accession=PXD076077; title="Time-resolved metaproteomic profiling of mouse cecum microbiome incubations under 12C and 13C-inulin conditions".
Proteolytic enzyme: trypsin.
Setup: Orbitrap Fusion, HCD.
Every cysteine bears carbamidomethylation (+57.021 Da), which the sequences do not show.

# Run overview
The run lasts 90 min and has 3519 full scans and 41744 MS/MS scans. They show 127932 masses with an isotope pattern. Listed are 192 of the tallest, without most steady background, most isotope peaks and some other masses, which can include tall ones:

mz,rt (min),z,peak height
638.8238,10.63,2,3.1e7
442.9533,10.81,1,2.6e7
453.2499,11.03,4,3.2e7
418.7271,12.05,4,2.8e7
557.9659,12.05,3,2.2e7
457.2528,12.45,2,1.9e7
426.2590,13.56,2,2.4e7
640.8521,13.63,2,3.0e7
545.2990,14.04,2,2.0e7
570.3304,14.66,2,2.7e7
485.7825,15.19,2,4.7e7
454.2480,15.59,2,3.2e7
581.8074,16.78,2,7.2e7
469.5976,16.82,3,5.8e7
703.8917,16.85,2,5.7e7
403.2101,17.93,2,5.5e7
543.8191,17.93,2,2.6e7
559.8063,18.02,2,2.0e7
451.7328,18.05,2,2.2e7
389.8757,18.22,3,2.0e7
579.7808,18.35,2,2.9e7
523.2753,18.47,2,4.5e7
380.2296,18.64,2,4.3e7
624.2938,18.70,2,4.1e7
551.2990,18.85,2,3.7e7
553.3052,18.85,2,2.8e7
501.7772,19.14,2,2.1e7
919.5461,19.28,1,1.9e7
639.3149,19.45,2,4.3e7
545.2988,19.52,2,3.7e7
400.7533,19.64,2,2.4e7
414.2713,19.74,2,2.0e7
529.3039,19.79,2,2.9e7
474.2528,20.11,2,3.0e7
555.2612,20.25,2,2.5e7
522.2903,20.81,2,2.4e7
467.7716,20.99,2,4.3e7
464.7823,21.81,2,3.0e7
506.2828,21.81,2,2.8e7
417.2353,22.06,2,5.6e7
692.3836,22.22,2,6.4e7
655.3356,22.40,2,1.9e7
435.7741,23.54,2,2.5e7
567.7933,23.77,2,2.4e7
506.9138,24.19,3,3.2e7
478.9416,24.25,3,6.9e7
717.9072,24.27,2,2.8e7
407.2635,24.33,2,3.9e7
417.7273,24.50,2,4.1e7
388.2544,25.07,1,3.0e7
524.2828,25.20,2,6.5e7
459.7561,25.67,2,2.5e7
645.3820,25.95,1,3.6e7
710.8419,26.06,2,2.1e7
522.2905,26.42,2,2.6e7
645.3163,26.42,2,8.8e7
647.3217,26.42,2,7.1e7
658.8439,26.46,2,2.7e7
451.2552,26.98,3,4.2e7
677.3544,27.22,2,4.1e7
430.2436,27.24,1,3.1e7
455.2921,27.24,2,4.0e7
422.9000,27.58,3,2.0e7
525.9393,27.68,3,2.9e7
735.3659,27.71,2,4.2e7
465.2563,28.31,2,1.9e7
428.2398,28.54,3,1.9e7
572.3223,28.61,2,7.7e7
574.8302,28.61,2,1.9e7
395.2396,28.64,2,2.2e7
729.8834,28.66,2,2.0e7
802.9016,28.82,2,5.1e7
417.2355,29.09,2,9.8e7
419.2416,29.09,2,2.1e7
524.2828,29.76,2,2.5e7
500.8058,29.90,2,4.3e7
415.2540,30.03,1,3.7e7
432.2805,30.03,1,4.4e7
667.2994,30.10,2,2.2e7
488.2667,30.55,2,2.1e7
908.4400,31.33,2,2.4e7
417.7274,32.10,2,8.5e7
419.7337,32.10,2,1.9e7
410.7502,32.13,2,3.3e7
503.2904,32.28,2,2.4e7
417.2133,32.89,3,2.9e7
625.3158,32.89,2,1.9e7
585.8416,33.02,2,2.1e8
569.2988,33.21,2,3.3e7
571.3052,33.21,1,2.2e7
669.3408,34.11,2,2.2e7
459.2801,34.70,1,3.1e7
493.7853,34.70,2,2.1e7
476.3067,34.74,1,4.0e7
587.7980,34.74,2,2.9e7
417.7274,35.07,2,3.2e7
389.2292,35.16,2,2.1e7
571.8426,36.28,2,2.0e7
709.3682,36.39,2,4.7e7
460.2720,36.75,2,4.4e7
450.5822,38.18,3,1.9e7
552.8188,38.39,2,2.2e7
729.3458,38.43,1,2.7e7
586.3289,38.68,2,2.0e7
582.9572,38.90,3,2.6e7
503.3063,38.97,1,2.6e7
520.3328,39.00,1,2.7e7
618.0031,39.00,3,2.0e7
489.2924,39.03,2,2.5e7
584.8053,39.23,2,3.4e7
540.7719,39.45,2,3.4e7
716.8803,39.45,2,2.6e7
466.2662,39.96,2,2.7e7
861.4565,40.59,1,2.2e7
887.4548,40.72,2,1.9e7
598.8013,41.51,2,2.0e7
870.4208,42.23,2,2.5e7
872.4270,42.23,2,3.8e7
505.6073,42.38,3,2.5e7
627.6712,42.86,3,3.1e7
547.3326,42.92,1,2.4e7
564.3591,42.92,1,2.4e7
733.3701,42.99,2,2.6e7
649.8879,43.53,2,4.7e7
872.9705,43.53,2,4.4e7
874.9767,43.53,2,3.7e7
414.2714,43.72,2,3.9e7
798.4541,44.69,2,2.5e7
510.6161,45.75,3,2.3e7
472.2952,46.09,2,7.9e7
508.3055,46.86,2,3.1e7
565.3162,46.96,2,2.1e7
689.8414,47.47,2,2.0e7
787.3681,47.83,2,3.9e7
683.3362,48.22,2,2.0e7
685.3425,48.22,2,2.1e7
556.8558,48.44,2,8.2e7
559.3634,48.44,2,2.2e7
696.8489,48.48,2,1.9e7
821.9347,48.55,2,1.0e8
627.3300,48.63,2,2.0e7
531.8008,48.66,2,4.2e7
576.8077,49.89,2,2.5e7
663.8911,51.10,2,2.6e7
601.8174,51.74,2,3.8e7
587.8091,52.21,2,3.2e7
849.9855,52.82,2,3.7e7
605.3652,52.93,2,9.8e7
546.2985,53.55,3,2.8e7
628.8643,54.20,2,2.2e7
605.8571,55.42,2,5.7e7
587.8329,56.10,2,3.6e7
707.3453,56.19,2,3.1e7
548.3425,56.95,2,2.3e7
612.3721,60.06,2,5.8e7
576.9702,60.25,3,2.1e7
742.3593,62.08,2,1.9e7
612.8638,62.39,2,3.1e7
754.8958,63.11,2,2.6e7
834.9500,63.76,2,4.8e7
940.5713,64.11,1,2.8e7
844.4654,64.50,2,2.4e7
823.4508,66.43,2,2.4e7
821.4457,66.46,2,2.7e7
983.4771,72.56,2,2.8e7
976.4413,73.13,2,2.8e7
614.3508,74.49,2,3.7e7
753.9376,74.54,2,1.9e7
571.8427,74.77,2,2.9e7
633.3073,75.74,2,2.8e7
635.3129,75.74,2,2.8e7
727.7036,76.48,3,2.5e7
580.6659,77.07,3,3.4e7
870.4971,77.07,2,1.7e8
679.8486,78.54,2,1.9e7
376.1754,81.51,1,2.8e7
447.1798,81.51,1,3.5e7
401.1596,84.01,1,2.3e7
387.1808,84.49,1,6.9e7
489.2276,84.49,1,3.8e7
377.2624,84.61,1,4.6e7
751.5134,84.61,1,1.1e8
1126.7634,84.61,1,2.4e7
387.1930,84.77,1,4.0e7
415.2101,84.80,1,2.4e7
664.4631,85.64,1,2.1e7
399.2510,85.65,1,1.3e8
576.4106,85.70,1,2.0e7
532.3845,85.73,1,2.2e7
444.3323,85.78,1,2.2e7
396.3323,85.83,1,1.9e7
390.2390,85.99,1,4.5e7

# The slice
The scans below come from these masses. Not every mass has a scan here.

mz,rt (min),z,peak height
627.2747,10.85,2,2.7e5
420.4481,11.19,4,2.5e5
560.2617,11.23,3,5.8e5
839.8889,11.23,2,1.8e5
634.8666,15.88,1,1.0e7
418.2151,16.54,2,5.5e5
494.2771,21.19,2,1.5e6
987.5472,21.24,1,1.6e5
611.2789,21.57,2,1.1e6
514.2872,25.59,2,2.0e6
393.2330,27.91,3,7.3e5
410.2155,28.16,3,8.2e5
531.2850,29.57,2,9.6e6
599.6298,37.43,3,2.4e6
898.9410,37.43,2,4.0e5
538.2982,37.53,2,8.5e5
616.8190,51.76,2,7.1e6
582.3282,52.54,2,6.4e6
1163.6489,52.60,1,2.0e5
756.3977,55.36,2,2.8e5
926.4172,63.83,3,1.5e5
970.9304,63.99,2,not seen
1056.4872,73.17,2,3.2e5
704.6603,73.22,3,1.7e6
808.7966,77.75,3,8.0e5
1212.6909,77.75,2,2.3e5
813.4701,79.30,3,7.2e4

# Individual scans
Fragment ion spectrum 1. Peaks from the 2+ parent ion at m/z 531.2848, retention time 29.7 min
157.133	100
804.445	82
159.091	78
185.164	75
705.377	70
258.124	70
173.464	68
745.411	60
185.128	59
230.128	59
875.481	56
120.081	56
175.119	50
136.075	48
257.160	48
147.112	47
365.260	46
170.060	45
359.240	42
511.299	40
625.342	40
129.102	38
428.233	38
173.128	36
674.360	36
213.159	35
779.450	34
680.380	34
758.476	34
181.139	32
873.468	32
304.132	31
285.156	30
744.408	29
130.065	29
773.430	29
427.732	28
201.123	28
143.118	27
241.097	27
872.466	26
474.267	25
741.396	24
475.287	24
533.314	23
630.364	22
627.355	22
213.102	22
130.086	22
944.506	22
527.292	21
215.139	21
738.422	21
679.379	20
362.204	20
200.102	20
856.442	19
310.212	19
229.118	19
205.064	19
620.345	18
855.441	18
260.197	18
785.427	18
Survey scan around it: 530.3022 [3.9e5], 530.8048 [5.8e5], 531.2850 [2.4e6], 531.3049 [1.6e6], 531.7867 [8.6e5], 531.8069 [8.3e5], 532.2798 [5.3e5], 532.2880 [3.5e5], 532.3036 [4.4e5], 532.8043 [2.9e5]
Assigned peaks: no ion series assigned
Rank 1: not identified

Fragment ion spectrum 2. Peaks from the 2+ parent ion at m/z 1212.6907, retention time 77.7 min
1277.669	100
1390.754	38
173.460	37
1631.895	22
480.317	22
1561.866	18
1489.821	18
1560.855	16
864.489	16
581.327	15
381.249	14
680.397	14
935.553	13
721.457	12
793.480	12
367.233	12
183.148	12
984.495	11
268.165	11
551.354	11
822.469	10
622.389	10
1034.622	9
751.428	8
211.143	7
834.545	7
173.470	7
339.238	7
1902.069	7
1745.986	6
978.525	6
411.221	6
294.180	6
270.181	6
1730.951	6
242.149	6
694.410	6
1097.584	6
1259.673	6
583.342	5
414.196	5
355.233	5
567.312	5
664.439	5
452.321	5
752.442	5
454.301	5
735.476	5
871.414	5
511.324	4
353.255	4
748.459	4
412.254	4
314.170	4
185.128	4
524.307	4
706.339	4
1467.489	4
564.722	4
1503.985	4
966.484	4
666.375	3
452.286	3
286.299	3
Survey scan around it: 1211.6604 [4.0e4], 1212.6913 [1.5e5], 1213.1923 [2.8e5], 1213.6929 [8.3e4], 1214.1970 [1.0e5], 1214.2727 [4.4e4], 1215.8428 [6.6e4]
Assigned peaks:
- y2, 294.180
- y6, 666.375
- y9, 978.525
- y12, 1277.669
- y13, 1390.754
- y14, 1489.821
- y15, 1560.855
- y16, 1631.895
- b2, 185.128
- b3, 314.170
- b4, 411.221
- b5, 524.307
- b6, 581.327
- b7, 680.397
- b8, 793.480
- b10, 935.553
- b11, 1034.622
- internal PI-28, 183.148
- internal PI, 211.143
- internal AAV, 242.149
- internal PIG, 268.165
- internal IGV, 270.181
- internal VIAA, 355.233
- internal PIGV, 367.233
- internal AVIP, 381.249
- internal PTTN, 414.196
- internal PIGVI, 480.317
- internal PIGVIA, 551.354
- y15 iso1, 1561.866
Rank 1: IAEPIGVIAAVIPTTNPTSTAIFK (firm)

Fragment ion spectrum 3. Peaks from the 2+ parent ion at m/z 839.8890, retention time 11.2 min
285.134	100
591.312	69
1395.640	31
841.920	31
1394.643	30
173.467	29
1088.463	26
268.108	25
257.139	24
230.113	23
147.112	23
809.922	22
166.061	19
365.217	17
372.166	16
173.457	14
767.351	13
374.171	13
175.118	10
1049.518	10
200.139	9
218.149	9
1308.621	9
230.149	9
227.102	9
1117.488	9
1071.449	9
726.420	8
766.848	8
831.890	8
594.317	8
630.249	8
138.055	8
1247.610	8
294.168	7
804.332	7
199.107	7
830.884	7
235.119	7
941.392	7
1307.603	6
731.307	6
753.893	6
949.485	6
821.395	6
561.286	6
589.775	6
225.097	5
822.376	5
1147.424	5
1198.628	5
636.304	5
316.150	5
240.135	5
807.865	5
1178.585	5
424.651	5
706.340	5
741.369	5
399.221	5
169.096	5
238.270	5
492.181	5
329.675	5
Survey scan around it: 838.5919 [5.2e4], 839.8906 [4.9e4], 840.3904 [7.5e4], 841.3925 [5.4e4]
Assigned peaks:
- y1, 147.112
- y2, 218.149
- y3, 365.217
- y5, 591.312
- y6, 706.340
- y9, 1049.518
- y11, 1307.603
- y12, 1394.643
- b2, 285.134
- b3, 372.166
- b5, 630.249
- b9, 1088.463
- y2-18, 200.139
- a2, 257.139
- precursor-18(2+), 830.884
- internal PE-28, 199.107
- internal HS, 225.097
- internal PE, 227.102
- internal TK, 230.149
- internal PEF, 374.171
- y12 iso1, 1395.640
Rank 1: FHSEETKNDPEFAK (firm)

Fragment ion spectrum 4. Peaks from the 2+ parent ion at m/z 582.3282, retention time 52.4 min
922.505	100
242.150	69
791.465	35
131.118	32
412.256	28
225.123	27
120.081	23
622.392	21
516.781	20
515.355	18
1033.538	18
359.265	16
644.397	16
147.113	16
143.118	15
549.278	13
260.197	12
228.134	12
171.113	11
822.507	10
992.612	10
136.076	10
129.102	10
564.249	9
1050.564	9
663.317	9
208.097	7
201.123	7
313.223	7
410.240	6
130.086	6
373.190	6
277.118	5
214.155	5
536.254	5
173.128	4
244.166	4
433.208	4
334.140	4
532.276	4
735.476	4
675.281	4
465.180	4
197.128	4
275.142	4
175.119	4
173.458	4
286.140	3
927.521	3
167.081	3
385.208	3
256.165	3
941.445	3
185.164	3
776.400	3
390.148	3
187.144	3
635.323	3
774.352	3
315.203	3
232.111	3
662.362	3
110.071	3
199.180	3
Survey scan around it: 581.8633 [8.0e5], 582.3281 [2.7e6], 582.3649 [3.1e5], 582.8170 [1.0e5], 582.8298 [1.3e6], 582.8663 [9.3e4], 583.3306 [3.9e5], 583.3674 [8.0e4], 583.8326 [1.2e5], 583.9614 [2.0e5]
Assigned peaks:
- y1, 147.113
- y2, 260.197
- y3, 359.265
- y5, 515.355
- y6, 644.397
- y7, 791.465
- y8, 922.505
- y9, 1050.564
- b2, 242.150
- b3, 373.190
- y1-18, 129.102
- y1-17, 130.086
- y9-17, 1033.538
- y9-18(2+), 516.781
- b2-17, 225.123
- a2, 214.155
- internal GVV, 256.165
- internal FE, 277.118
- internal EGV, 286.140
- internal FEG, 334.140
- internal EGVV, 385.208
- internal FEGV, 433.208
- internal MFEG, 465.180
- imm F, 120.081
Rank 1: IQMFEGVVIK (firm)

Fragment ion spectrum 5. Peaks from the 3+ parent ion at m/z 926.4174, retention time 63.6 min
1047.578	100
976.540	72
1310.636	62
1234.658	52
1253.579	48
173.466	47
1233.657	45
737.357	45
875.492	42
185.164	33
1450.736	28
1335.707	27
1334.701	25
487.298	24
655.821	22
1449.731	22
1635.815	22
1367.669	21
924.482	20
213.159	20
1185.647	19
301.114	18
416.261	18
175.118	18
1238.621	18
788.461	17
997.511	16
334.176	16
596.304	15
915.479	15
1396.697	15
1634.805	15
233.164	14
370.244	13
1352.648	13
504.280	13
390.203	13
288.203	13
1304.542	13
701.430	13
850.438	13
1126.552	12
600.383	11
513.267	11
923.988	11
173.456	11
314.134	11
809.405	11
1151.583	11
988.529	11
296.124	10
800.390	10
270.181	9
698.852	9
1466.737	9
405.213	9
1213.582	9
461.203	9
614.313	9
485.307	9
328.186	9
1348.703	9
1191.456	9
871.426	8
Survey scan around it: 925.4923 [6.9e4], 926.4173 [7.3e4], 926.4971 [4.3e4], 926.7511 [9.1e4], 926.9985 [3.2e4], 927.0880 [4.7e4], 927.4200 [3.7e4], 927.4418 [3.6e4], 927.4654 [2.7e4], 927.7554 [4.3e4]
Assigned peaks:
- y7, 737.357
- y8, 850.438
- y9, 997.511
- y10, 1126.552
- y11, 1213.582
- y12, 1310.636
- y12(2+), 655.821
- b11, 1191.456
- b12, 1304.542
Rank 1: SSMQEAAQNDELYPSEFLGGQNAYK (good)

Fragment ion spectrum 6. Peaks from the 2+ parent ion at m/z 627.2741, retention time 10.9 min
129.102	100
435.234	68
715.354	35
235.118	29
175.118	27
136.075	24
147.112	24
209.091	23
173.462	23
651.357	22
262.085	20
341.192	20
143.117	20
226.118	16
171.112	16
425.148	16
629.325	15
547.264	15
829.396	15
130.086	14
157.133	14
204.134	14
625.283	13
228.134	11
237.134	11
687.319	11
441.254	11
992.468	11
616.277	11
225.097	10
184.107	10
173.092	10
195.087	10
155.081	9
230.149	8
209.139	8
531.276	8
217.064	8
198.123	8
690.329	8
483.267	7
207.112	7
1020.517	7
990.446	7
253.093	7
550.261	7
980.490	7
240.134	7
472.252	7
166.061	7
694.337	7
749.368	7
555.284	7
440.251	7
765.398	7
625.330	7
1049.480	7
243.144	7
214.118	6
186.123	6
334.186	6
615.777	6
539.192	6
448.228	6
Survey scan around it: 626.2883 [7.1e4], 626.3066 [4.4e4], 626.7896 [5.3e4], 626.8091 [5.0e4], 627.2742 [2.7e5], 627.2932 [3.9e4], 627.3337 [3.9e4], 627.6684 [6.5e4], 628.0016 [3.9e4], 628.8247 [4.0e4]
Assigned peaks:
- y1, 175.118
- y4, 547.264
- y6, 715.354
- y7, 829.396
- y8, 992.468
- b2, 262.085
- b3, 425.148
- b4, 539.192
- y4-64, 483.267
- y6-64, 651.357
- y7-64, 765.398
- imm Y, 136.075
Rank 1: M[Oxidation]NYNPAPQM[Oxidation]R (firm)

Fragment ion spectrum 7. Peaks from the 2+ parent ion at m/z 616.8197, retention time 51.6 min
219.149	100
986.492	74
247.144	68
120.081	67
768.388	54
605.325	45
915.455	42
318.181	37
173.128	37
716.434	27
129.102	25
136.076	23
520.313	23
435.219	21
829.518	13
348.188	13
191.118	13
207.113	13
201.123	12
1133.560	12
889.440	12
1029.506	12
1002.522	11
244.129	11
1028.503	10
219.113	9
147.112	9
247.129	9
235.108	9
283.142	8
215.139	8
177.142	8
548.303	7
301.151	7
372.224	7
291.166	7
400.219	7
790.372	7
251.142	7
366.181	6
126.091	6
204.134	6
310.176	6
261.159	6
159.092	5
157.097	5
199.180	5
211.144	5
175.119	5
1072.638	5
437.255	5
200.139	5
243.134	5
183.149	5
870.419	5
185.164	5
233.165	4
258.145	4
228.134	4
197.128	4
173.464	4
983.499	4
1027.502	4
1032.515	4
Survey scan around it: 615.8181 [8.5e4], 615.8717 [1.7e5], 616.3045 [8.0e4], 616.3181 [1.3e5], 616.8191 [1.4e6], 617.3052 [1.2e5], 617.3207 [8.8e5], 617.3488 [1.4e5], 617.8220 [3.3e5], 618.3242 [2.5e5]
Assigned peaks:
- y1, 147.112
- y2, 204.134
- y3, 291.166
- y4, 348.188
- y5, 435.219
- y6, 548.303
- y7, 605.325
- y8, 768.388
- y9, 915.455
- y10, 986.492
- y11, 1133.560
- b2, 247.144
- b3, 318.181
- b10, 1029.506
- y1-18, 129.102
- a2, 219.149
- internal LS-28, 173.128
- internal FA-28, 191.118
- internal LS, 201.123
- internal FA, 219.113
- internal GLS, 258.145
- internal FAF, 366.181
- imm F, 120.081
- imm Y, 136.076
Rank 1: VFAFYGLSGSGK (firm)

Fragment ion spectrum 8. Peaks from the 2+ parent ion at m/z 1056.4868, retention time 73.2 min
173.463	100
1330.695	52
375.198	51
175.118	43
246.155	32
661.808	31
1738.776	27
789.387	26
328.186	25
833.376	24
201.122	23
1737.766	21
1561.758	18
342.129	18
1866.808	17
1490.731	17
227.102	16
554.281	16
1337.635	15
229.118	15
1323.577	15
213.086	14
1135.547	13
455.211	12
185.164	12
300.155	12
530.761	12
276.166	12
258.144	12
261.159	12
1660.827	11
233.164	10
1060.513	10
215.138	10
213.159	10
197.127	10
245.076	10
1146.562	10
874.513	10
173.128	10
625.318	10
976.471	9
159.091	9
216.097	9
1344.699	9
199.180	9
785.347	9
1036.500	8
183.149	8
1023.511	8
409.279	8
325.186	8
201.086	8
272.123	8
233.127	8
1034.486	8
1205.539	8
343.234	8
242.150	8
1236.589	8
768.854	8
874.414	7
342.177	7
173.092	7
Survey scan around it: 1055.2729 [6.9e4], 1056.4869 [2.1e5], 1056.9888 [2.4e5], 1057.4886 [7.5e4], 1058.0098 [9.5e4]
Assigned peaks:
- y1, 175.118
- y2, 246.155
- y3, 375.198
- y6, 789.387
- y8, 1060.513
- y8(2+), 530.761
- y10(2+), 661.808
- y12(2+), 768.854
- y13(2+), 833.376
- b2, 261.159
- b11, 1323.577
- b14, 1737.766
- b15, 1866.808
- a2, 233.164
- imm W, 159.091
- b14 iso1, 1738.776
Rank 1: LFADEVDFDRDWLDEAR (firm)

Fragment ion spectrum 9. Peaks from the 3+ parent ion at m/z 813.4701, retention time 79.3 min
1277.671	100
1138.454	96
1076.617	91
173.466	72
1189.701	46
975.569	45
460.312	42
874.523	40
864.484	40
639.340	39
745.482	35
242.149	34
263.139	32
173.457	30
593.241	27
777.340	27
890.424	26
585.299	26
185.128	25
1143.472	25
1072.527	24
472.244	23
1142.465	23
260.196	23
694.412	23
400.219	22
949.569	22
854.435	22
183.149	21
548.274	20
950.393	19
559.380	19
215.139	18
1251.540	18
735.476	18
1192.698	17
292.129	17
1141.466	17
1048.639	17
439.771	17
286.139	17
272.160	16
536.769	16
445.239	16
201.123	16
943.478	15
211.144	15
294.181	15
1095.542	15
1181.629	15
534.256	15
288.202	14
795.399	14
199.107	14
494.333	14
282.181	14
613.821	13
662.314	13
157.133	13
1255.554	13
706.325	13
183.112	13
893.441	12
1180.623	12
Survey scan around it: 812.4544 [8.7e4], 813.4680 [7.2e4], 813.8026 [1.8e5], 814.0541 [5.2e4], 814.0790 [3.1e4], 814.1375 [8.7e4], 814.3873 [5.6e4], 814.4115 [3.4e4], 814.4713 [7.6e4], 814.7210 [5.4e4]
Assigned peaks:
- y2, 294.181
- y8, 864.484
- y11, 1180.623
- y12, 1277.671
- y12(2+), 639.340
- b2, 185.128
- b7, 694.412
- b10, 949.569
- b11, 1048.639
- a2, 157.133
- y11 iso1, 1181.629
Rank 1: IAE[Methyl]PIGVIAAVIPTTNPTSTAIFK (speculative)

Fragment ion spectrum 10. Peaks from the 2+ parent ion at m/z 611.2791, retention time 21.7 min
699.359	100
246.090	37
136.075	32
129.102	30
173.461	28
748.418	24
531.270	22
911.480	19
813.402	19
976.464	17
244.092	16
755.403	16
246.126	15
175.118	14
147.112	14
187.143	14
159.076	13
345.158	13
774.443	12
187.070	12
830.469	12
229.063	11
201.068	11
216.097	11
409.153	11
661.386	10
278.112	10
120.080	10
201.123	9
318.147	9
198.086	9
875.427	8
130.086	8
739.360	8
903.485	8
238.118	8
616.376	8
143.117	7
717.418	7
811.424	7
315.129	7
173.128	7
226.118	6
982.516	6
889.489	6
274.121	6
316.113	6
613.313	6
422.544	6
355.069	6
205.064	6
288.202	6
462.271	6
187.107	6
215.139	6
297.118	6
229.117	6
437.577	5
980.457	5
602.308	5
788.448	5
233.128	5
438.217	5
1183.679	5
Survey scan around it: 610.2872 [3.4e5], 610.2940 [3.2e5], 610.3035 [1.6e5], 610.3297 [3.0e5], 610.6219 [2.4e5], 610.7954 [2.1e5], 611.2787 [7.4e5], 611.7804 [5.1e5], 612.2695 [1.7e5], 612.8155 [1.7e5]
Assigned peaks:
- y1, 175.118
- y4, 531.270
- y5, 602.308
- y6, 699.359
- y7, 813.402
- y8, 976.464
- b2, 246.090
- b3, 409.153
- b2-17, 229.063
- imm Y, 136.075
Rank 1: MNYNPAPQMR (firm)

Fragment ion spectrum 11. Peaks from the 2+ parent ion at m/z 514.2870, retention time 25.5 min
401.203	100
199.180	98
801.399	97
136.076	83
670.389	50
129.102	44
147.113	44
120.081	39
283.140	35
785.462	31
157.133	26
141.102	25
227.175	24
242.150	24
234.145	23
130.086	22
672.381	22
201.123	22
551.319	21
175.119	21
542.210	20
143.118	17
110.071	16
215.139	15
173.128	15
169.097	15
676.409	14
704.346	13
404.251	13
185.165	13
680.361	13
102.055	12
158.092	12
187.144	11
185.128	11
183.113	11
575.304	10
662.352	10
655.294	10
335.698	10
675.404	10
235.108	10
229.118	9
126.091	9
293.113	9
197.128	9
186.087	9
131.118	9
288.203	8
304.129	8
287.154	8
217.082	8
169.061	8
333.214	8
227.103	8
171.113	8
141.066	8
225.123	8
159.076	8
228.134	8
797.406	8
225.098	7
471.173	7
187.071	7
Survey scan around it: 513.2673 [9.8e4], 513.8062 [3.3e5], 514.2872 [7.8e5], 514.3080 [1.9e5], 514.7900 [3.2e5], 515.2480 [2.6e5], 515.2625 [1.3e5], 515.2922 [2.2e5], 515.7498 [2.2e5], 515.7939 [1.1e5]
Assigned peaks:
- y1, 147.113
- y5, 575.304
- y6, 704.346
- y7, 801.399
- y7(2+), 401.203
- b2, 227.175
- y1-18, 129.102
- y1-17, 130.086
- a2, 199.180
- internal PEED, 471.173
- internal PEEDA, 542.210
- internal PEEDAI, 655.294
- imm E, 102.055
Rank 1: IIPEEDAIK (firm)

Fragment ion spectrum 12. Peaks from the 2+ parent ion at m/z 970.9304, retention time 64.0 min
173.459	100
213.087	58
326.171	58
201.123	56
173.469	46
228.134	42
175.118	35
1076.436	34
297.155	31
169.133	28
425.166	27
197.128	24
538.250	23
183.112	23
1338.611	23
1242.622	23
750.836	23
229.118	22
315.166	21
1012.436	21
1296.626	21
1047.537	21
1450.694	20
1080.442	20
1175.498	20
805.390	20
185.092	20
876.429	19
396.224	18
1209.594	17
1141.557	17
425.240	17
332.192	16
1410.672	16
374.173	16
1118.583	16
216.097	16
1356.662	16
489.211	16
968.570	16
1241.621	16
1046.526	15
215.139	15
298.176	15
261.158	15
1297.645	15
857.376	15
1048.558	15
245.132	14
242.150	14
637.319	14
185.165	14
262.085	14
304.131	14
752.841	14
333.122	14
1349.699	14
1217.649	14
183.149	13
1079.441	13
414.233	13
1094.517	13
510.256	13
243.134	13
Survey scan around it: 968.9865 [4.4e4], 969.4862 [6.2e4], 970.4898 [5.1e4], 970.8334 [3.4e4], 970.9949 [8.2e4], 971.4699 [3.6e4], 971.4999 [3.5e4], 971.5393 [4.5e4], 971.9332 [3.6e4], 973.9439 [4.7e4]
Assigned peaks:
- y2, 261.158
- y3, 332.192
- y9, 1076.436
- y10, 1175.498
- y13(2+), 750.836
- b2, 229.118
- b3, 326.171
- b5, 538.250
- y3-17, 315.166
- y9-64, 1012.436
- a2, 201.123
- a3, 298.176
- a5, 510.256
- internal VGM[Oxidation], 304.131
- internal PDPD, 425.166
- internal PDLV, 425.240
- internal PDPDLV, 637.319
Rank 1: EVPDPDLVGM[Oxidation]FYDDANK (good)

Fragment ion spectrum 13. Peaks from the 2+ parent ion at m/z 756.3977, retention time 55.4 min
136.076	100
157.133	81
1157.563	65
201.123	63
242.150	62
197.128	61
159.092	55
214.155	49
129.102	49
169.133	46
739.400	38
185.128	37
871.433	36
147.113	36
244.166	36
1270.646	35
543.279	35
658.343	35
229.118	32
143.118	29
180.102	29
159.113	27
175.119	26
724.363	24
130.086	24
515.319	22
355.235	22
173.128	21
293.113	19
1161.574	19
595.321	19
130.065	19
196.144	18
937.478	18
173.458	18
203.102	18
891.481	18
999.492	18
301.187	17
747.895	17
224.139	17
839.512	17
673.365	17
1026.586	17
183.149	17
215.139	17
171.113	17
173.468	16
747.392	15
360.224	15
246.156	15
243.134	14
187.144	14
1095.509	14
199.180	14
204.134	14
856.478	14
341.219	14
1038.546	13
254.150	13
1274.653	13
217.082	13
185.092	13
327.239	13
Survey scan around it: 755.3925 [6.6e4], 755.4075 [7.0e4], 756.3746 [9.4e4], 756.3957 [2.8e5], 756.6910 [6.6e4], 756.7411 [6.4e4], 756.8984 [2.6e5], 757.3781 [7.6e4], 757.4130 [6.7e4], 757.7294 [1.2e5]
Assigned peaks:
- y1, 175.119
- y2, 246.156
- y5, 595.321
- y6, 724.363
- y7, 871.433
- y8, 999.492
- y10, 1157.563
- y11, 1270.646
- b2, 242.150
- b3, 355.235
- b2-18, 224.139
- a2, 214.155
- a3, 327.239
- precursor-18(2+), 747.392
- precursor-18(2+) iso1, 747.895
Rank 1: QLIGTQFETTFAR (firm)

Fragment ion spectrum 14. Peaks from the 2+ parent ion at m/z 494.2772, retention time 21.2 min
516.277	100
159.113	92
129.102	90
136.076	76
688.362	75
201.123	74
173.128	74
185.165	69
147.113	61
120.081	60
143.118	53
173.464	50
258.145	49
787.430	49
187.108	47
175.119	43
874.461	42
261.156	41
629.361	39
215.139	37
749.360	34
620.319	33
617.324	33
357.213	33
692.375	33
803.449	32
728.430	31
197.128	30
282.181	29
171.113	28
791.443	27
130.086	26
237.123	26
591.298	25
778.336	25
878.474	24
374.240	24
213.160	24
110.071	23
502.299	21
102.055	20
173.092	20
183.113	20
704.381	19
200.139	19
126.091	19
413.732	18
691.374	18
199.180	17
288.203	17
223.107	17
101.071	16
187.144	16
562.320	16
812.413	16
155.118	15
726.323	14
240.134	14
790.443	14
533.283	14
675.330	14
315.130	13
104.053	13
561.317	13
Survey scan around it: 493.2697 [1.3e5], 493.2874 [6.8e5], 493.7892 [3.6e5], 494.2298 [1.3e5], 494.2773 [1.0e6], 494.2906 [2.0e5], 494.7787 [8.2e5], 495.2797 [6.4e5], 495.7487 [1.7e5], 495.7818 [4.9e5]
Assigned peaks:
- y1, 147.113
- y2, 261.156
- y3, 374.240
- y4, 502.299
- y5, 617.324
- y6, 688.362
- y7, 787.430
- y8, 874.461
- b2, 201.123
- y1-18, 129.102
- y1-17, 130.086
- y3-17, 357.213
- b2-18, 183.113
- b3-18, 282.181
- a2, 173.128
- internal SVA-18, 240.134
- internal SVA, 258.145
- internal ADQ, 315.130
- imm Q, 101.071
Rank 1: LSVADQLNK (firm)

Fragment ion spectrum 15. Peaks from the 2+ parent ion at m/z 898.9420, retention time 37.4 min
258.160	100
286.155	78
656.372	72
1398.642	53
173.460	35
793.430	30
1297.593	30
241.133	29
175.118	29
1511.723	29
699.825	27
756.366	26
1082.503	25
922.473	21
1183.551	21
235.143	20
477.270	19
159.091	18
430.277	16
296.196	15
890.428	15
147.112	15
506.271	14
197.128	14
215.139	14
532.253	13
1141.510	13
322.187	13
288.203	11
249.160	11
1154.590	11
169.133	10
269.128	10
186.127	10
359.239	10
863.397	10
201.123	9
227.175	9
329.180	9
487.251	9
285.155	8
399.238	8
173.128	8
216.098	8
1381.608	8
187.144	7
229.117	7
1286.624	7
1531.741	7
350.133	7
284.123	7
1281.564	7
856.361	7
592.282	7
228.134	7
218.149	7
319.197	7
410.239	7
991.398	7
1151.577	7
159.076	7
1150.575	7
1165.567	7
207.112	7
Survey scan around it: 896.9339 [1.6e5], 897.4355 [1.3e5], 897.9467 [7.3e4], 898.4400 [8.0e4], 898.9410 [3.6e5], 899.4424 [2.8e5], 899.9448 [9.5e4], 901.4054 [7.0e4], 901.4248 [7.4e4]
Assigned peaks:
- y1, 175.118
- y2, 288.203
- y3, 359.239
- y4, 430.277
- y6, 656.372
- y7, 793.430
- y8, 922.473
- y9, 1082.503
- y10, 1183.551
- y10(2+), 592.282
- y11, 1297.593
- y12, 1398.642
- y12(2+), 699.825
- y13, 1511.723
- y13(2+), 756.366
- b2, 286.155
- b3, 399.238
- b9, 1141.510
- y12-17, 1381.608
- a2, 258.160
- precursor-17(2+), 890.428
- internal IT-28, 187.144
- internal IT-18, 197.128
- internal IT, 215.139
- internal TN, 216.098
- internal ITN, 329.180
- imm W, 159.091
Rank 1: WVITNTCEHPEAALR (firm)

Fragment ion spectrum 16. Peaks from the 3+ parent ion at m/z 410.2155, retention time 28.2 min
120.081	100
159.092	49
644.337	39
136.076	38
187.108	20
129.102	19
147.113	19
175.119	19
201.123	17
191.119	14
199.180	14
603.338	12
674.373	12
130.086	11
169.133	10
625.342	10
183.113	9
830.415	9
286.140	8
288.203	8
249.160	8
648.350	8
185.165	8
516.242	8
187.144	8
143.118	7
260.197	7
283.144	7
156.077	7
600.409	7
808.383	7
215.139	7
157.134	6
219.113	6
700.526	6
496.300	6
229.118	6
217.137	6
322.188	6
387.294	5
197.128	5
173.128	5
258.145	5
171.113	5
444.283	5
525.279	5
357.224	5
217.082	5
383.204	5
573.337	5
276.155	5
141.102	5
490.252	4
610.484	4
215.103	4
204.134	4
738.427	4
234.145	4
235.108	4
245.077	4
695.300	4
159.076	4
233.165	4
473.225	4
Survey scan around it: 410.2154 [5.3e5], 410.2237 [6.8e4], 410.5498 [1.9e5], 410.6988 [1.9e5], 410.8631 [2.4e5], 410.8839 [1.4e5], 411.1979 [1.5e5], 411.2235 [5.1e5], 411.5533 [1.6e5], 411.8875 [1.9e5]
Assigned peaks:
- y1, 147.113
- y5, 644.337
- y6, 830.415
- b2, 171.113
- b3, 286.140
- y1-18, 129.102
- y1-17, 130.086
- a2, 143.118
- a3, 258.145
- internal PER, 383.204
- imm W, 159.092
Rank 1: LGDIWPERDK (fair)

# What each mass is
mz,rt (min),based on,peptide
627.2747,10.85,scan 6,M[Oxidation]NYNPAPQM[Oxidation]R
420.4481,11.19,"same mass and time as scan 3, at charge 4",FHSEETKNDPEFAK
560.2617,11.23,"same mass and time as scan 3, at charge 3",FHSEETKNDPEFAK
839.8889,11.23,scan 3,FHSEETKNDPEFAK
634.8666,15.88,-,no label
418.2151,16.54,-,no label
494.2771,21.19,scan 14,LSVADQLNK
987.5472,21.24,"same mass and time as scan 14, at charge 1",LSVADQLNK
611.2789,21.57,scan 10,MNYNPAPQMR
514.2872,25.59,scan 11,IIPEEDAIK
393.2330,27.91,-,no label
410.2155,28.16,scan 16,LGDIWPERDK (uncertain)
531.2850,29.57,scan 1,no label
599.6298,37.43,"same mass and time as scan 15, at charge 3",WVITNTCEHPEAALR
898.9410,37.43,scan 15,WVITNTCEHPEAALR
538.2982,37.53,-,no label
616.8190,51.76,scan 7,VFAFYGLSGSGK
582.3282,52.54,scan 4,IQMFEGVVIK
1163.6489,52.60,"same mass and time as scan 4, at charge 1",IQMFEGVVIK
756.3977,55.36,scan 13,QLIGTQFETTFAR
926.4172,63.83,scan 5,SSMQEAAQNDELYPSEFLGGQNAYK
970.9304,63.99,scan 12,EVPDPDLVGM[Oxidation]FYDDANK
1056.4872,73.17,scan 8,LFADEVDFDRDWLDEAR
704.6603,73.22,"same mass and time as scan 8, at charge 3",LFADEVDFDRDWLDEAR
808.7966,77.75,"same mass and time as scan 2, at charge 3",IAEPIGVIAAVIPTTNPTSTAIFK
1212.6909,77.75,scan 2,IAEPIGVIAAVIPTTNPTSTAIFK
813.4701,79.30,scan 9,IAE[Methyl]PIGVIAAVIPTTNPTSTAIFK (only a guess)